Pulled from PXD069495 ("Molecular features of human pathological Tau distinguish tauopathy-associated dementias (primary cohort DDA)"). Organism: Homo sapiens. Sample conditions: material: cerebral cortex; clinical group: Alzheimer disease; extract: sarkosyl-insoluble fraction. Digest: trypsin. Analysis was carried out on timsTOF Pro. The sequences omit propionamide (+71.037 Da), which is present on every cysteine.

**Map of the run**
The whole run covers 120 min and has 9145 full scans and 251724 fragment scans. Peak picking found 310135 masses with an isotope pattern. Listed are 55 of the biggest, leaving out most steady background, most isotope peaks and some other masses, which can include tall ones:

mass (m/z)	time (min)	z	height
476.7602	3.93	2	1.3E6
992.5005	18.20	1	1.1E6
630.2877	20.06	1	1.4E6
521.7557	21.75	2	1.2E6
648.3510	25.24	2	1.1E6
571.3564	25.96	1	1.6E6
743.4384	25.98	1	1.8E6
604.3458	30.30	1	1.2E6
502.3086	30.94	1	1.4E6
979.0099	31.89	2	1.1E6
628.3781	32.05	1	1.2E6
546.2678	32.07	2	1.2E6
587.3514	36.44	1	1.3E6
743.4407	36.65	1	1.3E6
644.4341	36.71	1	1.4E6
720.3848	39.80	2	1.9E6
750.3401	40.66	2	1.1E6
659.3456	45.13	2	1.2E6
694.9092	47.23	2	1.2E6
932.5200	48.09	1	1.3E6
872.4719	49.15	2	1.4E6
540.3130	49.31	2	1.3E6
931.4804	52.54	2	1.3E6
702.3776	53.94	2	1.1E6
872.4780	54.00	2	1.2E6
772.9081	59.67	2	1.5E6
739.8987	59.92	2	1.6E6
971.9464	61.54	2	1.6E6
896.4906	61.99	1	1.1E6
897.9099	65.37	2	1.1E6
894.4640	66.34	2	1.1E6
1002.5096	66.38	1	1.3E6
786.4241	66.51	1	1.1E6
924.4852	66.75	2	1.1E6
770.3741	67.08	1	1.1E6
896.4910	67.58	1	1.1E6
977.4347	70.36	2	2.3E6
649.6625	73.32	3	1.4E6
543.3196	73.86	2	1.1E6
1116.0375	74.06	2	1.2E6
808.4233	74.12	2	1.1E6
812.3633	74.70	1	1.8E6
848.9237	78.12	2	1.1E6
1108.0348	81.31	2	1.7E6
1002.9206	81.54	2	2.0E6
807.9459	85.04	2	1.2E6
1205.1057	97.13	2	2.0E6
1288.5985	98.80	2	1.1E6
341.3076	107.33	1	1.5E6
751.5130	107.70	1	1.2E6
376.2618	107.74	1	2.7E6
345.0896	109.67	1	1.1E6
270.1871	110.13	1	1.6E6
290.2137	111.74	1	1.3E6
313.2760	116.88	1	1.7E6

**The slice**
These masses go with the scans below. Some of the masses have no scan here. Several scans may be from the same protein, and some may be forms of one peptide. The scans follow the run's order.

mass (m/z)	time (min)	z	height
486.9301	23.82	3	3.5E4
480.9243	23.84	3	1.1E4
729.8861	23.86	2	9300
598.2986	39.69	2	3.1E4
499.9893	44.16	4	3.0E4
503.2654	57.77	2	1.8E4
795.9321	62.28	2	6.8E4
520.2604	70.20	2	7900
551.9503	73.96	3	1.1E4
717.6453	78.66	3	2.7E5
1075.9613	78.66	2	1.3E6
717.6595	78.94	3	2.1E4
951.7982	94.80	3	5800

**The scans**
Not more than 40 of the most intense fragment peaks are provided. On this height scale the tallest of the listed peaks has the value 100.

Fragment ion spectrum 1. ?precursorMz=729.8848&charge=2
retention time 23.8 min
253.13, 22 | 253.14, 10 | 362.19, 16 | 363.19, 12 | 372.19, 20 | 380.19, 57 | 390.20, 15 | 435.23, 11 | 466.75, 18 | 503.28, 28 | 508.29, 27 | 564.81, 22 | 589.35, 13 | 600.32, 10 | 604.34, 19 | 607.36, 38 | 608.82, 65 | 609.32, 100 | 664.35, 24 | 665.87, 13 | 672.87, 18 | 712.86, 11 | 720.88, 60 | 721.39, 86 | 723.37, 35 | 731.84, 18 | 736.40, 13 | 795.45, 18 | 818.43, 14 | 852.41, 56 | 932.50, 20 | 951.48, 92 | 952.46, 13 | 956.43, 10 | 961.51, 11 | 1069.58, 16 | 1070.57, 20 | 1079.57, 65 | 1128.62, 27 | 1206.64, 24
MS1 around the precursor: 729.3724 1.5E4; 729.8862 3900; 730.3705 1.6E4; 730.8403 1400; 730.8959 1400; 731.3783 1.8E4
Best candidate: ELHKVEGYIQDK (prob. 0.99)
What each peak is:
253.13, 22 [none] | 253.14, 10 [none] | 362.19, 16 [y(6)++] | 363.19, 12 [none] | 372.19, 20 [y(3)-H2O] | 380.19, 57 [b(3)] | 390.20, 15 [y(3)] | 435.23, 11 [none] | 466.75, 18 [none] | 503.28, 28 [y(4)] | 508.29, 27 [b(4)] | 564.81, 22 [none] | 589.35, 13 [none] | 600.32, 10 [none] | 604.34, 19 [none] | 607.36, 38 [b(5)] | 608.82, 65 [y(10)++] | 609.32, 100 [none] | 664.35, 24 [none] | 665.87, 13 [none] | 672.87, 18 [none] | 712.86, 11 [none] | 720.88, 60 [precursor-H2O++] | 721.39, 86 [precursor-H2O++ M+1] | 723.37, 35 [y(6)] | 731.84, 18 [none] | 736.40, 13 [b(6)] | 795.45, 18 [none] | 818.43, 14 [none] | 852.41, 56 [y(7)] | 932.50, 20 [none] | 951.48, 92 [y(8)] | 952.46, 13 [none] | 956.43, 10 [none] | 961.51, 11 [none] | 1069.58, 16 [b(9)] | 1070.57, 20 [none] | 1079.57, 65 [y(9)] | 1128.62, 27 [none] | 1206.64, 24 [none]

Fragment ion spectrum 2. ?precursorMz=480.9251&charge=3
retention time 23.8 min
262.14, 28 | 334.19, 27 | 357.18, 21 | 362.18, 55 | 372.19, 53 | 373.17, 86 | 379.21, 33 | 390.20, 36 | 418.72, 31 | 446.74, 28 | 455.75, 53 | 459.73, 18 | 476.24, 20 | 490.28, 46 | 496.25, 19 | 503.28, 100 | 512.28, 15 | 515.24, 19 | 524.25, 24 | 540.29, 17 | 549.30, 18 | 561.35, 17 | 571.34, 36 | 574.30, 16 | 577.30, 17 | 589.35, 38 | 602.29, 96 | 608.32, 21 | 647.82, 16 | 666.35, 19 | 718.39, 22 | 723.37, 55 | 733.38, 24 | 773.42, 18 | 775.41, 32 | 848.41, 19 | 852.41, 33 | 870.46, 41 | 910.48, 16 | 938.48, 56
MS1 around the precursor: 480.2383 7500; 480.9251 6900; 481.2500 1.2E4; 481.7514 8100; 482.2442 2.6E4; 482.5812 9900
Relative to scan 1, the neutral mass is about 18.00 Da lighter. The peaks in common include that scan's y(3), y(4), y(6) and y(7). Shifted by that mass: scan 1's b(3) to 362.18, b(4) to 490.28, b(5) to 589.35, b(6) to 718.39.
Best candidate: [Glu->pyro-Glu]-ELHKVEGYIQDK (prob. 0.75)
What each peak is:
262.14, 28 [y(2)] | 334.19, 27 [a(3)] | 357.18, 21 [int IQD] | 362.18, 55 [b(3)] | 372.19, 53 [y(3)-H2O] | 373.17, 86 [y(3)-NH3] | 379.21, 33 [none] | 390.20, 36 [y(3)] | 418.72, 31 [none] | 446.74, 28 [none] | 455.75, 53 [none] | 459.73, 18 [none] | 476.24, 20 [y(8)++] | 490.28, 46 [b(4)] | 496.25, 19 [none] | 503.28, 100 [y(4)] | 512.28, 15 [none] | 515.24, 19 [none] | 524.25, 24 [none] | 540.29, 17 [y(9)++] | 549.30, 18 [none] | 561.35, 17 [a(5)] | 571.34, 36 [b(5)-H2O] | 574.30, 16 [none] | 577.30, 17 [none] | 589.35, 38 [b(5)] | 602.29, 96 [none] | 608.32, 21 [none] | 647.82, 16 [b(11)++] | 666.35, 19 [y(5)] | 718.39, 22 [b(6)] | 723.37, 55 [y(6)] | 733.38, 24 [none] | 773.42, 18 [none] | 775.41, 32 [b(7)] | 848.41, 19 [none] | 852.41, 33 [y(7)] | 870.46, 41 [none] | 910.48, 16 [a(8)] | 938.48, 56 [b(8)]

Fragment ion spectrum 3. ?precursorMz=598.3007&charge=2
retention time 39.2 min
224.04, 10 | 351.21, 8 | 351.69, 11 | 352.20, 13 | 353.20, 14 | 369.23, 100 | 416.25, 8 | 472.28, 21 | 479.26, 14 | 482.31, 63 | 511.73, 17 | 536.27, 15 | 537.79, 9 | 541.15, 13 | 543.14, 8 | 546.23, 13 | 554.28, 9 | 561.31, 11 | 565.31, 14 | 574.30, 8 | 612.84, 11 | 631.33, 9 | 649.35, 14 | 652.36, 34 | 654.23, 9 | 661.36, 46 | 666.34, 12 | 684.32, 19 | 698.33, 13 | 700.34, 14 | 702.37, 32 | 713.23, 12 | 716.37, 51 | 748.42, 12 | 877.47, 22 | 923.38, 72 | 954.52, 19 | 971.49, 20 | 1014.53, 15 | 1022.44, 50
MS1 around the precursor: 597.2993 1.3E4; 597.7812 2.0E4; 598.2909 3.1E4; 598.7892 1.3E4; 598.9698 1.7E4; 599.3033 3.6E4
Best candidate: [Gln->pyro-Glu]-QPDAVHNIYR (prob. 0.60)
What each peak is:
224.04, 10 [none] | 351.21, 8 [none] | 351.69, 11 [y(5)++] | 352.20, 13 [none] | 353.20, 14 [none] | 369.23, 100 [none] | 416.25, 8 [none] | 472.28, 21 [none] | 479.26, 14 [none] | 482.31, 63 [none] | 511.73, 17 [none] | 536.27, 15 [none] | 537.79, 9 [none] | 541.15, 13 [none] | 543.14, 8 [none] | 546.23, 13 [none] | 554.28, 9 [none] | 561.31, 11 [none] | 565.31, 14 [y(4)] | 574.30, 8 [none] | 612.84, 11 [none] | 631.33, 9 [none] | 649.35, 14 [none] | 652.36, 34 [none] | 654.23, 9 [none] | 661.36, 46 [none] | 666.34, 12 [none] | 684.32, 19 [none] | 698.33, 13 [none] | 700.34, 14 [none] | 702.37, 32 [y(5)] | 713.23, 12 [none] | 716.37, 51 [none] | 748.42, 12 [none] | 877.47, 22 [none] | 923.38, 72 [none] | 954.52, 19 [none] | 971.49, 20 [none] | 1014.53, 15 [none] | 1022.44, 50 [none]

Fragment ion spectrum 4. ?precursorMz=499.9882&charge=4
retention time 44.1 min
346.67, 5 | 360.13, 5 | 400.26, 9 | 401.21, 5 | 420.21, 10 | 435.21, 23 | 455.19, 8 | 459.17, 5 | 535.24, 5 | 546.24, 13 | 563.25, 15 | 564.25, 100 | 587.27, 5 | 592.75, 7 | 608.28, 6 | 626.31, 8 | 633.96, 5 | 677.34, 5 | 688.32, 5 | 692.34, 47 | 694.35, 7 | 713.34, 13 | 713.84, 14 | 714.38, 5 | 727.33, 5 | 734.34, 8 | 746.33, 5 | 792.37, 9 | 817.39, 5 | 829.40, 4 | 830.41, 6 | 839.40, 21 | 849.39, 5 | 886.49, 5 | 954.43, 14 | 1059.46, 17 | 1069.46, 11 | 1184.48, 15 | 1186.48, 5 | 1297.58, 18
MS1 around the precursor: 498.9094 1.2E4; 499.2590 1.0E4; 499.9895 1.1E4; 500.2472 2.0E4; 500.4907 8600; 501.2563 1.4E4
Best candidate: VGGAEGTKLDDDFKEMER (prob. 0.99)
What each peak is:
346.67, 5 [y(5)++] | 360.13, 5 [none] | 400.26, 9 [int GTKL] | 401.21, 5 [none] | 420.21, 10 [y(6)++] | 435.21, 23 [y(3)] | 455.19, 8 [none] | 459.17, 5 [int LDDD] | 535.24, 5 [y(8)++] | 546.24, 13 [y(4)-H2O] | 563.25, 15 [none] | 564.25, 100 [y(4)] | 587.27, 5 [none] | 592.75, 7 [y(9)++] | 608.28, 6 [b(17)+++] | 626.31, 8 [none] | 633.96, 5 [none] | 677.34, 5 [none] | 688.32, 5 [none] | 692.34, 47 [y(5)] | 694.35, 7 [none] | 713.34, 13 [y(11)++] | 713.84, 14 [y(11)++ M+1] | 714.38, 5 [none] | 727.33, 5 [none] | 734.34, 8 [none] | 746.33, 5 [none] | 792.37, 9 [y(13)++] | 817.39, 5 [none] | 829.40, 4 [none] | 830.41, 6 [none] | 839.40, 21 [y(6)] | 849.39, 5 [none] | 886.49, 5 [none] | 954.43, 14 [y(7)] | 1059.46, 17 [none] | 1069.46, 11 [y(8)] | 1184.48, 15 [y(9)] | 1186.48, 5 [none] | 1297.58, 18 [y(10)]

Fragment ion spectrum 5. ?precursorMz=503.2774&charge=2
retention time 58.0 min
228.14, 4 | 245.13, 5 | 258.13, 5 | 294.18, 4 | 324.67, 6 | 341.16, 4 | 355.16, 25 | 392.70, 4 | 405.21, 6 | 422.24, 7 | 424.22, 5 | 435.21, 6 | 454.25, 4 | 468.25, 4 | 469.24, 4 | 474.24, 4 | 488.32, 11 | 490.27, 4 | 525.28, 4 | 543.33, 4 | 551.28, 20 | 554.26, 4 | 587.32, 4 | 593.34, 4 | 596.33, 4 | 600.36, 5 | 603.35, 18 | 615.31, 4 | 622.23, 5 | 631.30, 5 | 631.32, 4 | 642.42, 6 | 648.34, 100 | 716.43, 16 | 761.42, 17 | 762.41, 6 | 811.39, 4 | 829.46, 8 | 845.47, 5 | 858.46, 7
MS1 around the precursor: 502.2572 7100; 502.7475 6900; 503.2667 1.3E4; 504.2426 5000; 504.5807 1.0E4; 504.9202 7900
Best candidate: FPIPEQFK (prob. 0.99)
What each peak is:
228.14, 4 [none] | 245.13, 5 [b(2)] | 258.13, 5 [none] | 294.18, 4 [y(2)] | 324.67, 6 [y(5)++] | 341.16, 4 [none] | 355.16, 25 [int PEQ] | 392.70, 4 [none] | 405.21, 6 [y(3)-NH3] | 422.24, 7 [y(3)] | 424.22, 5 [none] | 435.21, 6 [none] | 454.25, 4 [none] | 468.25, 4 [int IPEQ] | 469.24, 4 [none] | 474.24, 4 [none] | 488.32, 11 [none] | 490.27, 4 [none] | 525.28, 4 [none] | 543.33, 4 [none] | 551.28, 20 [y(4)] | 554.26, 4 [none] | 587.32, 4 [none] | 593.34, 4 [none] | 596.33, 4 [none] | 600.36, 5 [none] | 603.35, 18 [none] | 615.31, 4 [none] | 622.23, 5 [none] | 631.30, 5 [y(5)-NH3] | 631.32, 4 [none] | 642.42, 6 [none] | 648.34, 100 [y(5)] | 716.43, 16 [none] | 761.42, 17 [y(6)] | 762.41, 6 [none] | 811.39, 4 [none] | 829.46, 8 [none] | 845.47, 5 [none] | 858.46, 7 [y(7)]

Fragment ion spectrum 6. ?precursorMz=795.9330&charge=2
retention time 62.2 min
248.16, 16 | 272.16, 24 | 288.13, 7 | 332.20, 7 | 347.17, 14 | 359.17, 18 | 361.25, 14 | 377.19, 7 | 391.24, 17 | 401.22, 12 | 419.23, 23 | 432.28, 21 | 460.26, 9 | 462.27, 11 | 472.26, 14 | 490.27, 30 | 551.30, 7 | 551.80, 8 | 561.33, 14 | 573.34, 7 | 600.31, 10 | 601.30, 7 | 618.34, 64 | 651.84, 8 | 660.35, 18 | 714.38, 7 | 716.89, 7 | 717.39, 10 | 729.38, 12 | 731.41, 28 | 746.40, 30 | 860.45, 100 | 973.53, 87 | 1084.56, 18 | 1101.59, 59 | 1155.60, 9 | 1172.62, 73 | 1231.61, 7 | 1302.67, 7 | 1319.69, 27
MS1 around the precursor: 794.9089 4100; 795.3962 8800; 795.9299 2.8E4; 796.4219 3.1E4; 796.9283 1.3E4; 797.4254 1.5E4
Best candidate: SALFAQLNQGEAITK (prob. 0.99)
What each peak is:
248.16, 16 [y(2)] | 272.16, 24 [b(3)] | 288.13, 7 [none] | 332.20, 7 [int ALF] | 347.17, 14 [int FAQ] | 359.17, 18 [none] | 361.25, 14 [y(3)] | 377.19, 7 [none] | 391.24, 17 [none] | 401.22, 12 [b(4)-H2O] | 419.23, 23 [b(4)] | 432.28, 21 [y(4)] | 460.26, 9 [int LFAQ] | 462.27, 11 [a(5)] | 472.26, 14 [b(5)-H2O] | 490.27, 30 [b(5)] | 551.30, 7 [y(10)++] | 551.80, 8 [y(10)++ M+1] | 561.33, 14 [y(5)] | 573.34, 7 [none] | 600.31, 10 [b(6)-H2O] | 601.30, 7 [b(6)-NH3] | 618.34, 64 [y(6)] | 651.84, 8 [y(12)-NH3++] | 660.35, 18 [y(12)++] | 714.38, 7 [b(7)-NH3] | 716.89, 7 [y(13)++] | 717.39, 10 [y(13)++ M+1] | 729.38, 12 [y(7)-NH3] | 731.41, 28 [b(7)] | 746.40, 30 [y(7)] | 860.45, 100 [y(8)] | 973.53, 87 [b(9)] | 1084.56, 18 [y(10)-NH3] | 1101.59, 59 [y(10)] | 1155.60, 9 [y(11)-NH3] | 1172.62, 73 [y(11)] | 1231.61, 7 [none] | 1302.67, 7 [y(12)-NH3] | 1319.69, 27 [y(12)]

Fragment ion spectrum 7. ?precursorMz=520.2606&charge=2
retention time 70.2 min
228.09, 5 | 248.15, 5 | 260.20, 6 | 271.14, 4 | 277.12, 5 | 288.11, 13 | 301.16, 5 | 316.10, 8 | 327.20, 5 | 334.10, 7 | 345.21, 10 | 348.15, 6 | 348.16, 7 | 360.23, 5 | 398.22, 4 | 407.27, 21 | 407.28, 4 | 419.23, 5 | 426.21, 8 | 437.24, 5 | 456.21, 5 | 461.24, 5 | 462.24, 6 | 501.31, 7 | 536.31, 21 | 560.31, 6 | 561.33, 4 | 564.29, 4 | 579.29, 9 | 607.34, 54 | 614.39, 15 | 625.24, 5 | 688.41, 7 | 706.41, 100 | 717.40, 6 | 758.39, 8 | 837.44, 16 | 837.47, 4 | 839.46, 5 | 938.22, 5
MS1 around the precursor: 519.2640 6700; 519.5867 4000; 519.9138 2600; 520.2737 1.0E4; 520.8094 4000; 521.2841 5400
Best candidate: DSMVAEFLK (prob. 0.99)
What each peak is:
228.09, 5 [none] | 248.15, 5 [none] | 260.20, 6 [y(2)] | 271.14, 4 [none] | 277.12, 5 [none] | 288.11, 13 [none] | 301.16, 5 [none] | 316.10, 8 [b(3)-H2O] | 327.20, 5 [none] | 334.10, 7 [b(3)] | 345.21, 10 [none] | 348.15, 6 [none] | 348.16, 7 [none] | 360.23, 5 [none] | 398.22, 4 [none] | 407.27, 21 [y(3)] | 407.28, 4 [none] | 419.23, 5 [y(7)++] | 426.21, 8 [none] | 437.24, 5 [none] | 456.21, 5 [none] | 461.24, 5 [int AEFL] | 462.24, 6 [none] | 501.31, 7 [none] | 536.31, 21 [y(4)] | 560.31, 6 [none] | 561.33, 4 [none] | 564.29, 4 [none] | 579.29, 9 [none] | 607.34, 54 [y(5)] | 614.39, 15 [none] | 625.24, 5 [none] | 688.41, 7 [y(6)-H2O] | 706.41, 100 [y(6)] | 717.40, 6 [none] | 758.39, 8 [none] | 837.44, 16 [y(7)] | 837.47, 4 [none] | 839.46, 5 [none] | 938.22, 5 [none]

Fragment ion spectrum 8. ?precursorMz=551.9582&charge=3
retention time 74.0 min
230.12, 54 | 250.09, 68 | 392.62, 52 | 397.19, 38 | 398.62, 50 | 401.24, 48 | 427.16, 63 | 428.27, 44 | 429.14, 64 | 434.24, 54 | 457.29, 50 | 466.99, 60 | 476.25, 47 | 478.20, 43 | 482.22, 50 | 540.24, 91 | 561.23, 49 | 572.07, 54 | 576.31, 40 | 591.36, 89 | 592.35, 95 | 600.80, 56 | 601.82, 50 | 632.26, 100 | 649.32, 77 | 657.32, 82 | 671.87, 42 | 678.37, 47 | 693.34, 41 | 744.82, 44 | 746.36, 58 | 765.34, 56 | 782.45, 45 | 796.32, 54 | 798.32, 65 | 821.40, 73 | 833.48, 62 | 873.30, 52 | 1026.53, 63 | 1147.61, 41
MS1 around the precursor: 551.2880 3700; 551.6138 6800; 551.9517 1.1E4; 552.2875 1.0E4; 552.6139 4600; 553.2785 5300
Best candidate: no confident match

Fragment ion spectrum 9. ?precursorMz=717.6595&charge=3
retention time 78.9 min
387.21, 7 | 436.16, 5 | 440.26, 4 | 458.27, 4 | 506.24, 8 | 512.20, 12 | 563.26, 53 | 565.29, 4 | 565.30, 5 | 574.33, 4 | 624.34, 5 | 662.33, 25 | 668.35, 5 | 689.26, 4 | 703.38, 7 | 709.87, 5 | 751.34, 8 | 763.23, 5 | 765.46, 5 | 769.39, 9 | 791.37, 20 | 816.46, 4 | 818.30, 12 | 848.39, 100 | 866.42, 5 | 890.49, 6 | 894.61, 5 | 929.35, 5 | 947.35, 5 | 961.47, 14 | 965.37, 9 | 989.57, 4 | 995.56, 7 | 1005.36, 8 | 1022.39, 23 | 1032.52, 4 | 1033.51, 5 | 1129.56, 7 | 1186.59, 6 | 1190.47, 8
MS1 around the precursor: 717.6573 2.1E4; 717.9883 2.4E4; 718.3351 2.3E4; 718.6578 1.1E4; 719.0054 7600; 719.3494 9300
Best candidate: ELGDDCNFGPALGEVGEAMR (prob. 0.99)
What each peak is:
387.21, 7 [none] | 436.16, 5 [int CNF] | 440.26, 4 [none] | 458.27, 4 [none] | 506.24, 8 [y(4)] | 512.20, 12 [b(5)-H2O] | 563.26, 53 [y(5)] | 565.29, 4 [y(11)++] | 565.30, 5 [none] | 574.33, 4 [none] | 624.34, 5 [none] | 662.33, 25 [y(6)] | 668.35, 5 [none] | 689.26, 4 [none] | 703.38, 7 [none] | 709.87, 5 [none] | 751.34, 8 [none] | 763.23, 5 [none] | 765.46, 5 [none] | 769.39, 9 [none] | 791.37, 20 [y(7)] | 816.46, 4 [none] | 818.30, 12 [b(7)] | 848.39, 100 [y(8)] | 866.42, 5 [none] | 890.49, 6 [none] | 894.61, 5 [none] | 929.35, 5 [none] | 947.35, 5 [b(8)-H2O] | 961.47, 14 [y(9)] | 965.37, 9 [b(8)] | 989.57, 4 [none] | 995.56, 7 [none] | 1005.36, 8 [b(9)-NH3] | 1022.39, 23 [b(9)] | 1032.52, 4 [y(10)] | 1033.51, 5 [y(10) M+1] | 1129.56, 7 [y(11)] | 1186.59, 6 [y(12)] | 1190.47, 8 [b(11)]

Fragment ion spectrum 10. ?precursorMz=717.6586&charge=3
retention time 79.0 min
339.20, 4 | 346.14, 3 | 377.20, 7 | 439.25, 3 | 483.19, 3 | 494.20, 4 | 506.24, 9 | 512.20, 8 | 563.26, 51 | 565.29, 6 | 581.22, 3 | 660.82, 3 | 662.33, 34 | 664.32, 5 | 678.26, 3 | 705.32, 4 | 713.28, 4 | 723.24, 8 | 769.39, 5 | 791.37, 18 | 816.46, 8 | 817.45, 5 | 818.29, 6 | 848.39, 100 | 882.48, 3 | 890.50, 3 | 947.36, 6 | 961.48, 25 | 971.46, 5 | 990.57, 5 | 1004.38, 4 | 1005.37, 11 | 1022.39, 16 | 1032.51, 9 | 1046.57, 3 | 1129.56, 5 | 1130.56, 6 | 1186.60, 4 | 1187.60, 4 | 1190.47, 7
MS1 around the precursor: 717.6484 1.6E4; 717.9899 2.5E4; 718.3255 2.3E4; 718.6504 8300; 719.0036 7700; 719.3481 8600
The same precursor as scan 9 and at about the same time. Recurring here: scan 9's y(6), y(7), y(8), y(9), y(10), y(11), y(11)++ and y(12).
Best candidate: ELGDDCNFGPALGEVGEAMR (prob. 0.99)
What each peak is:
339.20, 4 [int GPAL] | 346.14, 3 [none] | 377.20, 7 [y(3)] | 439.25, 3 [none] | 483.19, 3 [none] | 494.20, 4 [none] | 506.24, 9 [y(4)] | 512.20, 8 [b(5)-H2O] | 563.26, 51 [y(5)] | 565.29, 6 [y(11)++] | 581.22, 3 [none] | 660.82, 3 [none] | 662.33, 34 [y(6)] | 664.32, 5 [none] | 678.26, 3 [none] | 705.32, 4 [none] | 713.28, 4 [none] | 723.24, 8 [none] | 769.39, 5 [none] | 791.37, 18 [y(7)] | 816.46, 8 [none] | 817.45, 5 [none] | 818.29, 6 [b(7)] | 848.39, 100 [y(8)] | 882.48, 3 [none] | 890.50, 3 [none] | 947.36, 6 [b(8)-H2O] | 961.48, 25 [y(9)] | 971.46, 5 [none] | 990.57, 5 [none] | 1004.38, 4 [b(9)-H2O] | 1005.37, 11 [b(9)-NH3] | 1022.39, 16 [b(9)] | 1032.51, 9 [y(10)] | 1046.57, 3 [none] | 1129.56, 5 [y(11)] | 1130.56, 6 [y(11) M+1] | 1186.60, 4 [y(12)] | 1187.60, 4 [y(12) M+1] | 1190.47, 7 [b(11)]

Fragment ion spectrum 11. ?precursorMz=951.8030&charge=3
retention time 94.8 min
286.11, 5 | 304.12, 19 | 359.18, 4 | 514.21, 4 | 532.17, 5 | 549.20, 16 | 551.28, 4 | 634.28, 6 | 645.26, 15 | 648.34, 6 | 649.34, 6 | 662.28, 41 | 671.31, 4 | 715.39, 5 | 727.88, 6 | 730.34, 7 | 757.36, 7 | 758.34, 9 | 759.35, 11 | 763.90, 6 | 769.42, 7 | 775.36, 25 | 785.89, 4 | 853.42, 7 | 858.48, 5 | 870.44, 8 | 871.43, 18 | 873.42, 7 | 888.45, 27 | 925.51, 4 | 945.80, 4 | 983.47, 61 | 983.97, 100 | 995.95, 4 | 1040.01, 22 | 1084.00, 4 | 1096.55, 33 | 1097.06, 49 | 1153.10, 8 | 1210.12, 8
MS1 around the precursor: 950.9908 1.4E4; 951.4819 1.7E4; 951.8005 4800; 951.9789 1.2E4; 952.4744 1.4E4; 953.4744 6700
Best candidate: SSEMNILIPQDGDYREFPIPEQFK (prob. 0.90)
What each peak is:
286.11, 5 [b(3)-H2O] | 304.12, 19 [b(3)] | 359.18, 4 [int MNI] | 514.21, 4 [none] | 532.17, 5 [b(5)-NH3] | 549.20, 16 [b(5)] | 551.28, 4 [y(4)] | 634.28, 6 [a(6)] | 645.26, 15 [b(6)-NH3] | 648.34, 6 [y(5)] | 649.34, 6 [none] | 662.28, 41 [b(6)] | 671.31, 4 [none] | 715.39, 5 [none] | 727.88, 6 [none] | 730.34, 7 [none] | 757.36, 7 [b(7)-H2O] | 758.34, 9 [b(7)-NH3] | 759.35, 11 [none] | 763.90, 6 [none] | 769.42, 7 [none] | 775.36, 25 [b(7)] | 785.89, 4 [none] | 853.42, 7 [none] | 858.48, 5 [y(7)] | 870.44, 8 [b(8)-H2O] | 871.43, 18 [b(8)-NH3] | 873.42, 7 [none] | 888.45, 27 [b(8)] | 925.51, 4 [none] | 945.80, 4 [precursor-H2O+++] | 983.47, 61 [y(16)++] | 983.97, 100 [y(16)++ M+1] | 995.95, 4 [none] | 1040.01, 22 [y(17)++] | 1084.00, 4 [none] | 1096.55, 33 [y(18)++] | 1097.06, 49 [y(18)++ M+1] | 1153.10, 8 [y(19)++] | 1210.12, 8 [y(20)++]

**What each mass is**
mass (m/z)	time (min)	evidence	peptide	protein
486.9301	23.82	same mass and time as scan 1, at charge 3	ELHKVEGYIQDK	OSBPL1A
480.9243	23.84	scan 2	[Glu->pyro-Glu]-ELHKVEGYIQDK (uncertain)	OSBPL1A, if the peptide is right
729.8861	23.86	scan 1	ELHKVEGYIQDK	OSBPL1A
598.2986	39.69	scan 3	[Gln->pyro-Glu]-QPDAVHNIYR (uncertain)	OSBPL1A, if the peptide is right
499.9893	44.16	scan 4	VGGAEGTKLDDDFKEMER	SH3GL2
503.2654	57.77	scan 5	FPIPEQFK	CAP2
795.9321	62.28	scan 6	SALFAQLNQGEAITK	CAP2
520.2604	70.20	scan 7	DSMVAEFLK	CAP2
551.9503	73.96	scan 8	unassigned	-
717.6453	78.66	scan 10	ELGDDCNFGPALGEVGEAMR	SH3GL2
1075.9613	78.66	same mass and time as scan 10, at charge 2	ELGDDCNFGPALGEVGEAMR	SH3GL2
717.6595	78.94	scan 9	ELGDDCNFGPALGEVGEAMR	SH3GL2
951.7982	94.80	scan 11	SSEMNILIPQDGDYREFPIPEQFK	CAP2

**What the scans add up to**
- Scans 4, 9 and 10: 2 peptides of Endophilin-A1 (SH3GL2, Q99962). These scans cover residues 21-38 and 103-122 of its 352 residues.
- Scans 5, 6, 7 and 11: 4 peptides of Adenylyl cyclase-associated protein 2 (CAP2, P40123). These scans cover residues 54-62, 261-275 and 437-460 of its 477 residues.